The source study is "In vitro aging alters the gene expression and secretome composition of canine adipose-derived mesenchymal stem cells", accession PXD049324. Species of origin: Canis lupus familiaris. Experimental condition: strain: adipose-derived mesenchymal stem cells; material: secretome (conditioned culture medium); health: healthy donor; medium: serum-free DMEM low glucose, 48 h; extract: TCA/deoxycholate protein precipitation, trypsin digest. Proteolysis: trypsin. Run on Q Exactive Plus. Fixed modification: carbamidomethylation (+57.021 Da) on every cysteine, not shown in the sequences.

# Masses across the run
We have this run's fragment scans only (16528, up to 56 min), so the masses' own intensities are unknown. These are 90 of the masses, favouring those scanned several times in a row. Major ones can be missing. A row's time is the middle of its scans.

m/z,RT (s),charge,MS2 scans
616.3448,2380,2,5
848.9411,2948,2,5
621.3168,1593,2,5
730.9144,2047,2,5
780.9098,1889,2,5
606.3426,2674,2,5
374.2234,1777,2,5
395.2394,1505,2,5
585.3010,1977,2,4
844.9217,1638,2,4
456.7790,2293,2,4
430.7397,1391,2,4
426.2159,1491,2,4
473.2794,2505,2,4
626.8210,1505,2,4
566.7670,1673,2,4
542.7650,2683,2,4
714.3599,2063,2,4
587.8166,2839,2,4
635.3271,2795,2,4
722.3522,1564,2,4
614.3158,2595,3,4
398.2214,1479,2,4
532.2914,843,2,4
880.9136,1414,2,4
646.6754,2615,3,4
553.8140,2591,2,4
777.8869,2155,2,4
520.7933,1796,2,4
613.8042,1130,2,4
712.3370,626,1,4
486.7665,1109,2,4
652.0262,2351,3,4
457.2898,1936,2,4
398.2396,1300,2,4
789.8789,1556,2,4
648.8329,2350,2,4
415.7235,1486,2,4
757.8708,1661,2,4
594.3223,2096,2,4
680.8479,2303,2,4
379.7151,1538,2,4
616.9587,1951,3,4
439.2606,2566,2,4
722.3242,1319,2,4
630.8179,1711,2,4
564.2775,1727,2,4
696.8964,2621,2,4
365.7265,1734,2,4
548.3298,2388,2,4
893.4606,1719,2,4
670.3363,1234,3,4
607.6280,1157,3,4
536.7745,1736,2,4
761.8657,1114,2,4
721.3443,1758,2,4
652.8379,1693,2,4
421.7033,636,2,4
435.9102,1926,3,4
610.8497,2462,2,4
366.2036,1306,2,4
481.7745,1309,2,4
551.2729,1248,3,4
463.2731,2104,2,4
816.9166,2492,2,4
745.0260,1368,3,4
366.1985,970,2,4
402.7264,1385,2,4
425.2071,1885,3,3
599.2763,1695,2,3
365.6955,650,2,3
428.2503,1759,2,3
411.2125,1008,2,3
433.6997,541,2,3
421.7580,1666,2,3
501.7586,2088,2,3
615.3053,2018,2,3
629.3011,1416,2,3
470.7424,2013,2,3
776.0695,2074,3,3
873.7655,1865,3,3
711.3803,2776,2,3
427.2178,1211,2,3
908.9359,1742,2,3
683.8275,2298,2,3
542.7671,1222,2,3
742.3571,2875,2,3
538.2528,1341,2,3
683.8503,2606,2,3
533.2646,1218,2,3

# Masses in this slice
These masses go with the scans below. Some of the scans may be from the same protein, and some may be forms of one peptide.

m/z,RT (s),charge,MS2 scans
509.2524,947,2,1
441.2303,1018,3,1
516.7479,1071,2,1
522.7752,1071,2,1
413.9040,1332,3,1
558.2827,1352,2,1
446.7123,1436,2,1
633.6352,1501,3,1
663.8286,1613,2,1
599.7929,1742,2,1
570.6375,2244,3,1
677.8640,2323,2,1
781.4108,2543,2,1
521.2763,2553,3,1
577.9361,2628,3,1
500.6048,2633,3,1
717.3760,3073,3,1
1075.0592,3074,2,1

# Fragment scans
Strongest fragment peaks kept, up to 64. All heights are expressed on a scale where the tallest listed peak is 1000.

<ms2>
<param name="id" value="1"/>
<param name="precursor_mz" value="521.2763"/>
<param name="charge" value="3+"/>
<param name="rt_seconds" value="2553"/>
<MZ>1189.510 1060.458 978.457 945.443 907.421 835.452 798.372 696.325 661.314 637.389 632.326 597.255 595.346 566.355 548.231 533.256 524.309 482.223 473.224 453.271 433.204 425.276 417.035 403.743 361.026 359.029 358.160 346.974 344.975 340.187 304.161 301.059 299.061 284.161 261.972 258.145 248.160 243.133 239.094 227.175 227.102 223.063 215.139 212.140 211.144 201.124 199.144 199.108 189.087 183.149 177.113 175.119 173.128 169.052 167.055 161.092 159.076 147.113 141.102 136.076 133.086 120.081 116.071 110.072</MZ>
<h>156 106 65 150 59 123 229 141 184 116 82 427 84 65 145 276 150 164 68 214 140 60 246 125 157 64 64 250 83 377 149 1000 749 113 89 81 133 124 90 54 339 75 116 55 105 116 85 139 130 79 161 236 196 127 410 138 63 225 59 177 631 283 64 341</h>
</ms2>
Best match: IPELLAAGTVDSM[Oxidation]TK
Confidence in the match: 0.99
Source protein: Serpin domain-containing protein (A0A8C0T2X2)
Peak labels: y2-NH3(2+) at 116.071 | y1 at 147.113 | a2 at 183.149 | b2 at 211.144 | y2 at 248.160 | b3 at 340.187 | a4 at 425.276 | b4 at 453.271 | y4 at 482.223 | y5-CH4SO at 533.256 | b5 at 566.355 | y5 at 597.255 | y6-CH4SO at 632.326 | b6 at 637.389 | y6 at 696.325 | y9-H2O at 907.421 | y10-H2O at 978.457

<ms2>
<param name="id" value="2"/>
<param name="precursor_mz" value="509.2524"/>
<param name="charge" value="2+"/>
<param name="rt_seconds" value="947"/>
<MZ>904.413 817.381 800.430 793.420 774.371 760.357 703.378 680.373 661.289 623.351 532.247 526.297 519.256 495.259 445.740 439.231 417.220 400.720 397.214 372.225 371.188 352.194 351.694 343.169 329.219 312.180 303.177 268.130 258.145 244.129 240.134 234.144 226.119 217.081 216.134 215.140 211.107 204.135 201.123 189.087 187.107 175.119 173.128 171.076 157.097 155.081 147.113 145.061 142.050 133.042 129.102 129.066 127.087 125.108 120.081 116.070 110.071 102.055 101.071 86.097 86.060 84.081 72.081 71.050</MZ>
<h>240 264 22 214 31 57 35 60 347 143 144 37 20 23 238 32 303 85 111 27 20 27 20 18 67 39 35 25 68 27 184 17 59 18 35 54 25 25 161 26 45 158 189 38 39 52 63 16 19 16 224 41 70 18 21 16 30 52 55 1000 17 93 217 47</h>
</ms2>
Best match: LSGVEDGGQR
Confidence in the match: 0.99
Source protein: Collagen alpha-1(XV) chain (TGFBR1, A0A8C0T3P2)
Peak labels: V immonium at 72.081 | L/I immonium at 86.097 | Q immonium at 101.071 | E immonium at 102.055 | int. GV-CO at 129.102 | int. SG at 145.061 | int. GV at 157.097 | a2 at 173.128 | y1 at 175.119 | b2 at 201.123 | int. SGV-H2O at 226.119 | b3-H2O at 240.134 | int. SGV at 244.129 | b3 at 258.145 | y2 at 303.177 | y3-NH3 at 343.169 | y4 at 417.220 | y5 at 532.247 | y6 at 661.289 | y7 at 760.357 | y8 at 817.381 | y9 at 904.413

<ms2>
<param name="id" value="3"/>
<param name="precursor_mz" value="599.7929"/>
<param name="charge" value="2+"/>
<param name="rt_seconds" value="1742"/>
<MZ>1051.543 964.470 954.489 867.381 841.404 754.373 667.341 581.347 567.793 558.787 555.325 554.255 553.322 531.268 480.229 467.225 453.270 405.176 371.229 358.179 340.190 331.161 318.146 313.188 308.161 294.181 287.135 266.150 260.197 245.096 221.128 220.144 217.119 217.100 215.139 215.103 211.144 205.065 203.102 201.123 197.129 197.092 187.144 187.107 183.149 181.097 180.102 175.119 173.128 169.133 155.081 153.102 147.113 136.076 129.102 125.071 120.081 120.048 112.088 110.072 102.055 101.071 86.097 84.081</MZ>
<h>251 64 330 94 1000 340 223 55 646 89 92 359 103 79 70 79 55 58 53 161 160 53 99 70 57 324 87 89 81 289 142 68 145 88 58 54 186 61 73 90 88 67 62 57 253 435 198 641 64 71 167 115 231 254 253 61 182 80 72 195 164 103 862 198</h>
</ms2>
Best match: M[Oxidation]PLSSISYER
Confidence in the match: 0.98
Source protein: Collagen alpha-1(XV) chain (TGFBR1, A0A8C0T3P2)
Peak labels: L/I immonium at 86.097 | E immonium at 102.055 | R-NH3 immonium at 112.088 | a1 at 120.048 | Y immonium at 136.076 | int. LS-CO at 173.128 | y1 at 175.119 | b2-CH4SO at 181.097 | int. PL-CO at 183.149 | int. LS at 201.123 | int. PL at 211.144 | a2 at 217.100 | b2 at 245.096 | y2-NH3 at 287.135 | b3-CH4SO at 294.181 | b3 at 358.179 | y3 at 467.225 | y4 at 554.255 | precursor-CH4SO(2+) at 567.793 | y5 at 667.341 | y6 at 754.373 | y7 at 841.404 | y8 at 954.489 | y9 at 1051.543

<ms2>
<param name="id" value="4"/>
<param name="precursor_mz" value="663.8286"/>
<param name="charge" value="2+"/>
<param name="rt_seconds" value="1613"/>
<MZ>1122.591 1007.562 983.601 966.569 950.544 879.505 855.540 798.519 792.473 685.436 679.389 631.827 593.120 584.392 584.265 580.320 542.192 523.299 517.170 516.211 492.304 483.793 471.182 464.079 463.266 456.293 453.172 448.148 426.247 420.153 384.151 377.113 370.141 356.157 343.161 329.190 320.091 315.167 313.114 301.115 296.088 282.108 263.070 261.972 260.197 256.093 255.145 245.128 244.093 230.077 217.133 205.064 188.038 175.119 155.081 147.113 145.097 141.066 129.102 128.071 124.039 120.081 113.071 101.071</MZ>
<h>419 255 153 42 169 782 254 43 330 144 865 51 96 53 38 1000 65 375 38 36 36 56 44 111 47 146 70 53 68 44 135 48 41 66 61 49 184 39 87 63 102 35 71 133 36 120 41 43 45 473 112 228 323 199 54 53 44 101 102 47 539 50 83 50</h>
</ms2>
Best match: GM[Oxidation]DGASIVGPPGPR
Confidence in the match: 0.99
Source protein: Collagen alpha-1(XV) chain (TGFBR1, A0A8C0T3P2)
Peak labels: b2-CH4SO at 141.066 | int. GP at 155.081 | y1 at 175.119 | b2 at 205.064 | int. DGA at 244.093 | y2-NH3 at 255.145 | b3-CH4SO at 256.093 | int. M[Oxidation]D at 263.070 | b4-CH4SO at 313.114 | b3 at 320.091 | y3 at 329.190 | b4 at 377.113 | b5-CH4SO at 384.151 | a5 at 420.153 | y4 at 426.247 | b5 at 448.148 | b6-CH4SO at 471.182 | b6-H2O at 517.170 | y5 at 523.299 | y6 at 580.320 | b7-CH4SO at 584.265 | precursor-CH4SO(2+) at 631.827 | y7 at 679.389 | y8 at 792.473 | y9 at 879.505 | y10 at 950.544 | y11 at 1007.562 | y12 at 1122.591

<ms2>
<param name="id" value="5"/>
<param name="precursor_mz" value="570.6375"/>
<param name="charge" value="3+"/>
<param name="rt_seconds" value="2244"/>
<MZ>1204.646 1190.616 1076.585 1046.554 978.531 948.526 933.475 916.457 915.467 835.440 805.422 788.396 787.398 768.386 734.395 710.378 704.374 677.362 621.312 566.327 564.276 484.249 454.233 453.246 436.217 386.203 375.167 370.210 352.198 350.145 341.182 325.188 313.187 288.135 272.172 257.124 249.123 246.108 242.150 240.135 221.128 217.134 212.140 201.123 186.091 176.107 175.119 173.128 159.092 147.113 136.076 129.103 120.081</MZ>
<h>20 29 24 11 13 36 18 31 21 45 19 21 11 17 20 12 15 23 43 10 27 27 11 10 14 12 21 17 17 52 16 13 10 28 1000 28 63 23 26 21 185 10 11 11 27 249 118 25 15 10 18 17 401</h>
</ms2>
Best match: FTGSIQQLTIHPDPR
Confidence in the match: 0.99
Source protein: Collagen alpha-1(XV) chain (TGFBR1, A0A8C0T3P2)
Peak labels: F immonium at 120.081 | int. SI-CO at 173.128 | y1 at 175.119 | int. SI at 201.123 | a2 at 221.128 | int. IQ at 242.150 | int. TGS at 246.108 | b2 at 249.123 | int. QQ at 257.124 | y2 at 272.172 | b3-H2O at 288.135 | int. HPD at 350.145 | int. TIH at 352.198 | int. IQQ at 370.210 | b4-H2O at 375.167 | int. GSIQ at 386.203 | y4 at 484.249 | y5 at 621.312 | y6 at 734.395 | y7 at 835.440 | y8 at 948.526 | y9 at 1076.585 | y10 at 1204.646

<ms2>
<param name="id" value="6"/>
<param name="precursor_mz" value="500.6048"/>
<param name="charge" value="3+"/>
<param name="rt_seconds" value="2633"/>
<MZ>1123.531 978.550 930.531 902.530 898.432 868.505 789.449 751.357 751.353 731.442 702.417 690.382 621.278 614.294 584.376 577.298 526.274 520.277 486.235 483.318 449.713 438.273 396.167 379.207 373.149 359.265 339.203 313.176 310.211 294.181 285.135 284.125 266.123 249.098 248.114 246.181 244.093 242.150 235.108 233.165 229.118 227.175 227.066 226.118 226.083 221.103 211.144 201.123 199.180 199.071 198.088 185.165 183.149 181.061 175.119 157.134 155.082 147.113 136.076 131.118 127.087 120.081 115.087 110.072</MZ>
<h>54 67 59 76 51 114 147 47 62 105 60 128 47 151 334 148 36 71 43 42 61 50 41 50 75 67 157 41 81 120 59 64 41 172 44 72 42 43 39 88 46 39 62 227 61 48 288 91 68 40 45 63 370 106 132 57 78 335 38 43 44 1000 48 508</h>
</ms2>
Best match: QDFIQHFPQIVK
Confidence in the match: 0.99
Source protein: Farnesyl pyrophosphate synthase (FDPS, A0A8C0PL88)
Peak labels: H immonium at 110.072 | F immonium at 120.081 | y1 at 147.113 | b2-H2O at 226.083 | int. PQ at 226.118 | b2-NH3 at 227.066 | int. IQ at 242.150 | b2 at 244.093 | y2 at 246.181 | int. QH at 266.123 | int. HF at 285.135 | int. PQI at 339.203 | y3 at 359.265 | b3-H2O at 373.149 | int. IQH at 379.207 | int. PQIV at 438.273 | b7-H2O(2+) at 449.713 | b4-H2O at 486.235 | int. FIQH at 526.274 | y5 at 584.376 | b5-H2O at 614.294 | y6 at 731.442 | b6-H2O at 751.353 | y7 at 868.505 | b9-H2O at 1123.531

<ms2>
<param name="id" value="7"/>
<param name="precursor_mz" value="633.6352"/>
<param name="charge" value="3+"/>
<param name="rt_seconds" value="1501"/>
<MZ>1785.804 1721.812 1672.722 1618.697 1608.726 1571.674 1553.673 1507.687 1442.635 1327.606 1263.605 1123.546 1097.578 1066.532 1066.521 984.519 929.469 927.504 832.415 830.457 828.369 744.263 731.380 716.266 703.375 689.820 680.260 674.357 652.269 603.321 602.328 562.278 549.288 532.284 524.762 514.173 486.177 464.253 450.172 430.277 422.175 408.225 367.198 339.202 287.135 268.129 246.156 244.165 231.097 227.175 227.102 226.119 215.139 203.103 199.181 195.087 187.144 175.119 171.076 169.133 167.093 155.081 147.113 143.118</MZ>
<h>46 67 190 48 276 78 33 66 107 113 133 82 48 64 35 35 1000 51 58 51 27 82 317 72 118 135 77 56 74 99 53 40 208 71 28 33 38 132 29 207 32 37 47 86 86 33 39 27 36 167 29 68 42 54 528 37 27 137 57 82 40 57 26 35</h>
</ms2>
Best match: ILTEDGM[Oxidation]GHPETGDAIAR
Confidence in the match: 0.99
Source protein: Farnesyl pyrophosphate synthase (FDPS, A0A8C0PL88)
Peak labels: int. GH-CO at 167.093 | y1 at 175.119 | int. LT-CO at 187.144 | int. GH at 195.087 | a2 at 199.181 | int. TE-CO at 203.103 | int. LT at 215.139 | int. PE at 227.102 | b2 at 227.175 | int. TE at 231.097 | y2 at 246.156 | y4 at 430.277 | y10-H2O(2+) at 524.762 | y11(2+) at 562.278 | y6 at 602.328 | y7 at 703.375 | y8 at 832.415 | y9 at 929.469 | y10 at 1066.532 | y11 at 1123.546 | y13-CH4SO at 1263.605 | y13 at 1327.606 | y14 at 1442.635 | y15-H2O at 1553.673 | y15 at 1571.674 | y16-CH4SO at 1608.726 | y16 at 1672.722 | y17-CH4SO at 1721.812 | y17 at 1785.804

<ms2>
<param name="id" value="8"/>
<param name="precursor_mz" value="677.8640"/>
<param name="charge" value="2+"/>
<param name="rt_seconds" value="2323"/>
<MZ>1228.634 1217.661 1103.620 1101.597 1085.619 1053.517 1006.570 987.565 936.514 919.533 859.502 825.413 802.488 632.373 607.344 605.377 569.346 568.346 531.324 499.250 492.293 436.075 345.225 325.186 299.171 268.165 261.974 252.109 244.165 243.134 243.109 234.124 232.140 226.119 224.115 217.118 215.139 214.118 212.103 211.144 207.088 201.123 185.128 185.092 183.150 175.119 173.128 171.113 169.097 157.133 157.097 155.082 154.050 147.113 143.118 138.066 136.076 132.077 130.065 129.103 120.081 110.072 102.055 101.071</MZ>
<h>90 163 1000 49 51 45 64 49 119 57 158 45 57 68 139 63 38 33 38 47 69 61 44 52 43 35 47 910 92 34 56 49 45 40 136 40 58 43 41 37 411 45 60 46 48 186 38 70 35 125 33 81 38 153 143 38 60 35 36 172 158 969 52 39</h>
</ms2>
Best match: HNPSSNILFLGR
Confidence in the match: 0.99
Source protein: Serpin domain-containing protein (A0A8C0T2X2)
Peak labels: H immonium at 110.072 | F immonium at 120.081 | int. LG-CO at 143.118 | int. PS-CO at 157.097 | int. LG at 171.113 | y1 at 175.119 | int. PS at 185.092 | int. NP at 212.103 | a2 at 224.115 | y2 at 232.140 | b2 at 252.109 | y3 at 345.225 | y4 at 492.293 | int. PSSNI at 499.250 | y5 at 605.377 | y8 at 919.533 | y9 at 1006.570 | y10-H2O at 1085.619 | y10 at 1103.620 | y11 at 1217.661

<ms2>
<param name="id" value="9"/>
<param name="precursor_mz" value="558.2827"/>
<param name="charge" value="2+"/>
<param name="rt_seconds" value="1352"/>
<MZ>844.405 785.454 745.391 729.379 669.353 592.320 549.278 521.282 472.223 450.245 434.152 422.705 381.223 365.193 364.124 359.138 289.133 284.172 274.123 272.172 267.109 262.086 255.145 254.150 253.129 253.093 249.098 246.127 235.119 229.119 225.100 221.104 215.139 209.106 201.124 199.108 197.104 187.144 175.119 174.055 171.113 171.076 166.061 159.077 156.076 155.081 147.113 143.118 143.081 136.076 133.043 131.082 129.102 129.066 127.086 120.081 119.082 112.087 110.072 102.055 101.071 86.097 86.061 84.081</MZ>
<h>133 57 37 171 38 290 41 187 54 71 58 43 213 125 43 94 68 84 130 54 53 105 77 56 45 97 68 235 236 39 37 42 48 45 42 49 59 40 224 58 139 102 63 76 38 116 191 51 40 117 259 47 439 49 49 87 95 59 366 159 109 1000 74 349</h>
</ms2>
Best match: GTIDHAAAFGR
Confidence in the match: 0.99
Source protein: Glyoxalase domain-containing protein 4 (GLOD4, A0A8C0RVV2)
Peak labels: L/I immonium at 86.097 | H immonium at 110.072 | R-NH3 immonium at 112.087 | F immonium at 120.081 | a2 at 131.082 | b2 at 159.077 | y1 at 175.119 | b3-H2O at 254.150 | y7(2+) at 365.193 | y8(2+) at 422.705 | y4 at 450.245 | y5 at 521.282 | precursor-H2O(2+) at 549.278 | y6 at 592.320 | y7 at 729.379 | y8 at 844.405

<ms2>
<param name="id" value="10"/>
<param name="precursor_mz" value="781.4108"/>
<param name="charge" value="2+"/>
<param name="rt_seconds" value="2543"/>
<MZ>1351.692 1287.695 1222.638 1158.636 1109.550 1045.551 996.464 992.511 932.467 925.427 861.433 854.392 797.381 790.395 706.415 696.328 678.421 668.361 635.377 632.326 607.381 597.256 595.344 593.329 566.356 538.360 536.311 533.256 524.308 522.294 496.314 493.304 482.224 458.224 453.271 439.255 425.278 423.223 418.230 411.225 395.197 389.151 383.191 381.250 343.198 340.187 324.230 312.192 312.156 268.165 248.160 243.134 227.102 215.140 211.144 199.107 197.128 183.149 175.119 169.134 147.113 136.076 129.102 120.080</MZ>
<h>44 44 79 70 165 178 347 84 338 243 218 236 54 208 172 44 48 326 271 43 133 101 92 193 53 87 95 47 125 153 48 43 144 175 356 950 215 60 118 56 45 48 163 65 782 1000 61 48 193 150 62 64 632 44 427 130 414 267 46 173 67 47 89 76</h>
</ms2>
The same neutral mass as scan 1, at another charge and at about the same time. The peaks in common include scan 1's b3, b4, b5, y1, y2, y4, y5 and y6.
Best match: IPELLAAGTVDSM[Oxidation]TK
Confidence in the match: 0.99
Source protein: Serpin domain-containing protein (A0A8C0T2X2)
Peak labels: y1-H2O at 129.102 | y1 at 147.113 | a2 at 183.149 | b2 at 211.144 | y2 at 248.160 | a3 at 312.192 | b3 at 340.187 | y3 at 395.197 | y4-CH4SO at 418.230 | a4 at 425.278 | b4 at 453.271 | y4 at 482.224 | int. PELLA at 524.308 | y5-CH4SO at 533.256 | a5 at 538.360 | b5 at 566.356 | int. PELLAA at 595.344 | y5 at 597.256 | y6-CH4SO at 632.326 | y6 at 696.328 | y8-CH4SO at 790.395 | y7 at 797.381 | y8 at 854.392 | y9-CH4SO at 861.433 | y9 at 925.427 | y10-CH4SO at 932.467 | y10 at 996.464 | y11-CH4SO at 1045.551 | y11 at 1109.550 | y12-CH4SO at 1158.636 | y12 at 1222.638 | y13 at 1351.692

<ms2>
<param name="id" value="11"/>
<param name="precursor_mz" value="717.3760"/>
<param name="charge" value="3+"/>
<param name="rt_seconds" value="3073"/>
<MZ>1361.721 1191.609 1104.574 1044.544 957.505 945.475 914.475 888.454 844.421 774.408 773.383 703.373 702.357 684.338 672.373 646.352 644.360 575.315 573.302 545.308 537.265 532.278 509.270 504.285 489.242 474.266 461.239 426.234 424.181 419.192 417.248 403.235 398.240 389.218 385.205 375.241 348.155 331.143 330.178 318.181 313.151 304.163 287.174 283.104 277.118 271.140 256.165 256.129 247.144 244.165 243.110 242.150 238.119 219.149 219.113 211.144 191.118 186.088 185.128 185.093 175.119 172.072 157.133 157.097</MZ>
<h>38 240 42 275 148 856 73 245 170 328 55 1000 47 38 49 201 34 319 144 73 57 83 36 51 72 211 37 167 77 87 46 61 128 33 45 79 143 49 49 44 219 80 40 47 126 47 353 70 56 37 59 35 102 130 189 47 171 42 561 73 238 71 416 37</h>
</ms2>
Best match: ALAFEPSAGIFVGNAGATGLER isolated at M+2
Confidence in the match: 0.99
Source protein: Collagen alpha-1(XV) chain (TGFBR1, A0A8C0T3P2)
Peak labels: int. VG at 157.097 | a2 at 157.133 | int. GN at 172.072 | y1 at 175.119 | int. PS at 185.093 | b2 at 185.128 | int. NA at 186.088 | int. AF-CO at 191.118 | int. AF at 219.113 | int. FV-CO at 219.149 | int. PSA-H2O at 238.119 | int. AGI at 242.150 | int. GNA at 243.110 | int. FV at 247.144 | int. PSA at 256.129 | b3 at 256.165 | int. VGN at 271.140 | int. FE at 277.118 | y2 at 304.163 | int. PSAG at 313.151 | int. GIF at 318.181 | int. AFE at 348.155 | a4 at 375.241 | int. AGIF at 389.218 | b4 at 403.235 | y3 at 417.248 | int. PSAGI at 426.234 | int. LAFE at 461.239 | y4 at 474.266 | a5 at 504.285 | b5 at 532.278 | int. PSAGIF at 573.302 | y5 at 575.315 | y6 at 646.352 | y7 at 703.373 | y8 at 774.408 | b9 at 844.421 | y9 at 888.454 | y10 at 945.475 | b10 at 957.505 | y11 at 1044.544 | b11 at 1104.574 | y12 at 1191.609 | y14 at 1361.721

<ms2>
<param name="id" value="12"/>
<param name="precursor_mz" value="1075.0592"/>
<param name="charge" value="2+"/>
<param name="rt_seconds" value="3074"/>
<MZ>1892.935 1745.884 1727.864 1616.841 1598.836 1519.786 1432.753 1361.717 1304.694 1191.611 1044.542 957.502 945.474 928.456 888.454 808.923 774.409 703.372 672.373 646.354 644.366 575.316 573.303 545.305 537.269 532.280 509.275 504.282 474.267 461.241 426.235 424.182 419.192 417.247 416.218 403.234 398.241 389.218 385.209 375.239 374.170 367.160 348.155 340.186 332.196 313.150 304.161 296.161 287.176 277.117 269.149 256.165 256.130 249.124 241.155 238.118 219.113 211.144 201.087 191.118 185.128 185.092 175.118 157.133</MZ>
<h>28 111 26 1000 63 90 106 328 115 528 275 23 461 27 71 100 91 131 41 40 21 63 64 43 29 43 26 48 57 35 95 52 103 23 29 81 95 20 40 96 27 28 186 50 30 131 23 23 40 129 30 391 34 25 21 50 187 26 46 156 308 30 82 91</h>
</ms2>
Best match: ALAFEPSAGIFVGNAGATGLER isolated at M+1
Confidence in the match: 0.99
Source protein: Collagen alpha-1(XV) chain (TGFBR1, A0A8C0T3P2)
Peak labels: a2 at 157.133 | y1 at 175.118 | int. PS at 185.092 | b2 at 185.128 | int. AF-CO at 191.118 | int. AF at 219.113 | int. PSA-H2O at 238.118 | int. FE-CO at 249.124 | int. PSA at 256.130 | b3 at 256.165 | int. FE at 277.117 | y2 at 304.161 | int. PSAG at 313.150 | int. LAF at 332.196 | int. AFE at 348.155 | int. FEP at 374.170 | a4 at 375.239 | int. AGIF at 389.218 | b4 at 403.234 | y3 at 417.247 | int. PSAGI at 426.235 | int. LAFE at 461.241 | y4 at 474.267 | a5 at 504.282 | b5 at 532.280 | int. PSAGIF at 573.303 | y5 at 575.316 | y6 at 646.354 | y7 at 703.372 | y8 at 774.409 | y17(2+) at 808.923 | y9 at 888.454 | y10-NH3 at 928.456 | y10 at 945.474 | b10 at 957.502 | y11 at 1044.542 | y12 at 1191.611 | y13 at 1304.694 | y14 at 1361.717 | y15 at 1432.753 | y16 at 1519.786 | y17-H2O at 1598.836 | y17 at 1616.841 | y18-H2O at 1727.864 | y18 at 1745.884 | y19 at 1892.935

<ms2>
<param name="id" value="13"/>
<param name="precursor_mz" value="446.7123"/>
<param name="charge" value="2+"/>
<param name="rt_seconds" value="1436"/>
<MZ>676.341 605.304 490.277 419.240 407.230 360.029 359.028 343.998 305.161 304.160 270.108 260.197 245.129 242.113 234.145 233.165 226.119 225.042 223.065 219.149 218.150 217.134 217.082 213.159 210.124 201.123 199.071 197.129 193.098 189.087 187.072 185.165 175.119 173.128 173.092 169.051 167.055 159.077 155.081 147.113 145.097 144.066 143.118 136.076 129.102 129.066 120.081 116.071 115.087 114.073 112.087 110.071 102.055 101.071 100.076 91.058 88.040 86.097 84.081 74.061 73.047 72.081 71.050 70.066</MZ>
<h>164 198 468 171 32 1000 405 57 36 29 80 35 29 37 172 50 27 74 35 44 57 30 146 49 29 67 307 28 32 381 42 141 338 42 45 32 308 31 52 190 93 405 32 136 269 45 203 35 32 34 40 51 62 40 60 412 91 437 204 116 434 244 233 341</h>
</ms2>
Best match: DTADAPFR
Confidence in the match: 0.99
Source protein: Serpin domain-containing protein (A0A8C0T2X2)
Peak labels: P immonium at 70.066 | T immonium at 74.061 | a1 at 88.040 | R-NH3 immonium at 112.087 | F immonium at 120.081 | y1 at 175.119 | a2 at 189.087 | b2-H2O at 199.071 | b2 at 217.082 | b3-H2O at 270.108 | y2-NH3 at 305.161 | y3 at 419.240 | y4 at 490.277 | y5 at 605.304 | y6 at 676.341

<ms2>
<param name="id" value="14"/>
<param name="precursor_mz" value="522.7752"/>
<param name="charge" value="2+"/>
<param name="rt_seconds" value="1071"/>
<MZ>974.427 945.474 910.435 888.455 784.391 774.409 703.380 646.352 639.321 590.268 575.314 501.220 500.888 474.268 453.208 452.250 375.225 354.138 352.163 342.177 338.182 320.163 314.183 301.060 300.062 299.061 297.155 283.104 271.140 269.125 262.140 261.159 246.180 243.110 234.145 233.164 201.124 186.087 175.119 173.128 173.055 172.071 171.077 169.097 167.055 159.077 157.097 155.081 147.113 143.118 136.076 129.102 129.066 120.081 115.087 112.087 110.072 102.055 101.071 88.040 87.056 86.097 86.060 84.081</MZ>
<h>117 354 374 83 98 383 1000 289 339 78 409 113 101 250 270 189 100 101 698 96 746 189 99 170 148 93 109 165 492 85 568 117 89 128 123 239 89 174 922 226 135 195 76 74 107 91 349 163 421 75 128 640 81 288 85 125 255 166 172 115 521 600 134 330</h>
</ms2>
Best match: VGNAGATGLER
Confidence in the match: 0.99
Source protein: Collagen alpha-1(XV) chain (TGFBR1, A0A8C0T3P2)
Peak labels: L/I immonium at 86.097 | N immonium at 87.056 | E immonium at 102.055 | R-NH3 immonium at 112.087 | a2 at 129.102 | b2 at 157.097 | y1 at 175.119 | int. GNA at 243.110 | b3 at 271.140 | a4 at 314.183 | b4 at 342.177 | b6-NH3 at 453.208 | y4 at 474.268 | y5 at 575.314 | y6 at 646.352 | y8 at 774.409 | y9 at 888.455 | y10 at 945.474

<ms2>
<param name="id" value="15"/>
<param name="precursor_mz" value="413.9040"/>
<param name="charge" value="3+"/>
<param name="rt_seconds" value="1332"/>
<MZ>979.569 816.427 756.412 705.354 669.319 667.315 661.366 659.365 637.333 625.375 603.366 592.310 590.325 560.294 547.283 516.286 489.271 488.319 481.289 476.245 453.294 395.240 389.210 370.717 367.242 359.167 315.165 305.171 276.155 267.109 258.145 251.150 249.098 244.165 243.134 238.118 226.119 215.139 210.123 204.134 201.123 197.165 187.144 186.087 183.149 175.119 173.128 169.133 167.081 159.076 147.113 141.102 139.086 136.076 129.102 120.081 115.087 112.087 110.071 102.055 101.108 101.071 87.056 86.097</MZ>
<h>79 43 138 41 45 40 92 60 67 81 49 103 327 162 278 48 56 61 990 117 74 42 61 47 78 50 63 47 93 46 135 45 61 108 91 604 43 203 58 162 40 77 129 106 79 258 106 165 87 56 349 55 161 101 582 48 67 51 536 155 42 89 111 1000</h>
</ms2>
Best match: KIEEHLTLEK
Confidence in the match: 0.90
Source protein: Serpin domain-containing protein (A0A8C0T2X2)
Peak labels: L/I immonium at 86.097 | a1 at 101.108 | E immonium at 102.055 | H immonium at 110.071 | y1-H2O at 129.102 | y1 at 147.113 | y2-H2O at 258.145 | y2 at 276.155 | y6(2+) at 370.717 | y5 at 603.366 | b5 at 637.333

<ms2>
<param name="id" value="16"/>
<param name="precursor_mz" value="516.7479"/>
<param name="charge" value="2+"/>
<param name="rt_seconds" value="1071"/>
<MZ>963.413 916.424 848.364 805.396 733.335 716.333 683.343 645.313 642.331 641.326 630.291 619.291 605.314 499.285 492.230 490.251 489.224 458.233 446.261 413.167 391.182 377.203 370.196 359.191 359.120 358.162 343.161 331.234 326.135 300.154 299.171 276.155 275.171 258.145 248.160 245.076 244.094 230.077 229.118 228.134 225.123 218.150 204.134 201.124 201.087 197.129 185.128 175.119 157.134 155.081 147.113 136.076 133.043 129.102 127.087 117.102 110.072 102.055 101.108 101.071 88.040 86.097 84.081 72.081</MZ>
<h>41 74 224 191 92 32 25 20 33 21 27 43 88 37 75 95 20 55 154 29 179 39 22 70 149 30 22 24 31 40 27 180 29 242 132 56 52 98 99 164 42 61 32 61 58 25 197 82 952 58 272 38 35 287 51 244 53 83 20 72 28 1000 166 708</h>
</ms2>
Best match: ALDNEVDEK
Confidence in the match: 0.99
Source protein: Laminin subunit beta-1 (LAMB1, A0A8C0PGS7)
Peak labels: V immonium at 72.081 | K-NH3 immonium at 84.081 | L/I immonium at 86.097 | D immonium at 88.040 | K immonium at 101.108 | E immonium at 102.055 | y1-H2O at 129.102 | y1 at 147.113 | a2 at 157.134 | b2 at 185.128 | int. LD-CO at 201.124 | int. LD at 229.118 | int. DN at 230.077 | int. NE at 244.094 | int. DE at 245.076 | y2-H2O at 258.145 | y2 at 276.155 | b3 at 300.154 | int. LDN at 343.161 | int. DNE at 359.120 | y3 at 391.182 | y4 at 490.251 | y5 at 619.291 | y6 at 733.335 | y7 at 848.364

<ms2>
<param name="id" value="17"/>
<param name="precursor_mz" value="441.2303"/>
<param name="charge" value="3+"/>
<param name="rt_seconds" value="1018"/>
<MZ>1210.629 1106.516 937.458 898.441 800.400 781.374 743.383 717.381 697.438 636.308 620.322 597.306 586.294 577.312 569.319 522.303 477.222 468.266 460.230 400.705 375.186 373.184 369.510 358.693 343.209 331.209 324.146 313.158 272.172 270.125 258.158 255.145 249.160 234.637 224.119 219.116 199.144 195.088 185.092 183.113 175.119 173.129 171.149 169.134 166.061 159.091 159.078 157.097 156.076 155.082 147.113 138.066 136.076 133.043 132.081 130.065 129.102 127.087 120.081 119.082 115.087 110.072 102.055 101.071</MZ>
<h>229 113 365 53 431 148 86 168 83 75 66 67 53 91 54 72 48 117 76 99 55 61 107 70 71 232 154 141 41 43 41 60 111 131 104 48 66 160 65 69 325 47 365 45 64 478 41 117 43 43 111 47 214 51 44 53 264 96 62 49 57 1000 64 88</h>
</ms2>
Best match: VVWHGSSTHGVR
Confidence in the match: 0.99
Source protein: Collagen alpha-1(XV) chain (TGFBR1, A0A8C0T3P2)
Peak labels: H immonium at 110.072 | int. GV-CO at 129.102 | int. GV at 157.097 | W immonium at 159.091 | a2 at 171.149 | y1 at 175.119 | int. HG at 195.088 | b2 at 199.144 | y4(2+) at 234.637 | y9(3+) at 313.158 | int. WH at 324.146 | y3 at 331.209 | y10(3+) at 375.186 | y8(2+) at 400.705 | y9-H2O(2+) at 460.230 | y4 at 468.266 | y5 at 569.319 | y7 at 743.383 | y8 at 800.400 | y9 at 937.458 | y10-NH3 at 1106.516
Apparently also in the isolation window: LGVRPSQGGEAPR (3+, m/z 441.91): y2 at 272.172 | y3 at 343.209 | y6 at 586.294 | y9 at 898.441 | y12 at 1210.629

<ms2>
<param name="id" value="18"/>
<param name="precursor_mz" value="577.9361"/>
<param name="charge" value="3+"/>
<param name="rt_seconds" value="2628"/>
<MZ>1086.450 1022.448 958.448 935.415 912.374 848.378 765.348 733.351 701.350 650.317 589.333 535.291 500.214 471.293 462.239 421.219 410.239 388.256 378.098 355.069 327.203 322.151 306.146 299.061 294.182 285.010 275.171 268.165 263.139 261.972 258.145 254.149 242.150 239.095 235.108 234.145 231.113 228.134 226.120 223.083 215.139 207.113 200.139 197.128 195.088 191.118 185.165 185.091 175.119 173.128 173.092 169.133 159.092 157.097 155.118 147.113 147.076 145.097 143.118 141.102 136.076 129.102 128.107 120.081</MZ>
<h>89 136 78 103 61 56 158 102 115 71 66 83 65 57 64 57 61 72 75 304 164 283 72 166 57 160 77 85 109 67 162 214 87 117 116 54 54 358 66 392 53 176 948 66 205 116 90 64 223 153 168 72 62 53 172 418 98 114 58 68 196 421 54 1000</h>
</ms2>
Best match: NLVTAFSSM[Oxidation]DDM[Oxidation]LQK
Confidence in the match: 0.99
Source protein: Collagen alpha-1(XV) chain (TGFBR1, A0A8C0T3P2)
Peak labels: F immonium at 120.081 | y1-H2O at 129.102 | y1 at 147.113 | a2 at 200.139 | b2 at 228.134 | y2-NH3 at 258.145 | y2 at 275.171 | int. AFS at 306.146 | b3 at 327.203 | int. M[Oxidation]DD at 378.098 | y3 at 388.256 | b4-H2O at 410.239 | y4-CH4SO at 471.293 | y8(2+) at 500.214 | y4 at 535.291 | y5 at 650.317 | y6-CH4SO at 701.350 | y6 at 765.348 | y7-CH4SO at 848.378 | y7 at 912.374 | y8-CH4SO at 935.415 | y9-CH4SO at 1022.448 | y9 at 1086.450

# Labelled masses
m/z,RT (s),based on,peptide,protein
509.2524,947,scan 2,LSGVEDGGQR,TGFBR1
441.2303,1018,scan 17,VVWHGSSTHGVR,TGFBR1
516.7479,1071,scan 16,ALDNEVDEK,LAMB1
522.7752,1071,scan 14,VGNAGATGLER,TGFBR1
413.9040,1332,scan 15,KIEEHLTLEK,Serpin domain-containing protein (A0A8C0T2X2)
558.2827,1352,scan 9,GTIDHAAAFGR,GLOD4
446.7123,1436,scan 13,DTADAPFR,Serpin domain-containing protein (A0A8C0T2X2)
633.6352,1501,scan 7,ILTEDGM[Oxidation]GHPETGDAIAR,FDPS
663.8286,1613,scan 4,GM[Oxidation]DGASIVGPPGPR,TGFBR1
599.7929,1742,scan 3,M[Oxidation]PLSSISYER,TGFBR1
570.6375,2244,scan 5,FTGSIQQLTIHPDPR,TGFBR1
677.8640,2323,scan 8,HNPSSNILFLGR,Serpin domain-containing protein (A0A8C0T2X2)
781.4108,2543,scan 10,IPELLAAGTVDSM[Oxidation]TK,Serpin domain-containing protein (A0A8C0T2X2)
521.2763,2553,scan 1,IPELLAAGTVDSM[Oxidation]TK,Serpin domain-containing protein (A0A8C0T2X2)
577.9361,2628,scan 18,NLVTAFSSM[Oxidation]DDM[Oxidation]LQK,TGFBR1
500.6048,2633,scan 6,QDFIQHFPQIVK,FDPS
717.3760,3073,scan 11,ALAFEPSAGIFVGNAGATGLER isolated at M+2,TGFBR1
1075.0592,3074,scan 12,ALAFEPSAGIFVGNAGATGLER isolated at M+1,TGFBR1

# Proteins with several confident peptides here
- Scans 1, 8, 10, 13 and 15: 4 peptides of Serpin domain-containing protein (A0A8C0T2X2). These scans cover residues 208-222, 243-250, 309-318 and 427-438 of its 513 residues.
- Scans 2, 3, 4, 5, 11, 12, 14, 17 and 18: 8 peptides of Collagen alpha-1(XV) chain (TGFBR1, A0A8C0T3P2). These scans cover residues 226-235, 295-331, 871-884, 1222-1236, 1295-1304 and 1411-1422 of its 1640 residues.
- Scans 6 and 7: 2 peptides of Farnesyl pyrophosphate synthase (FDPS, A0A8C0PL88). These scans cover residues 82-111 of its 420 residues.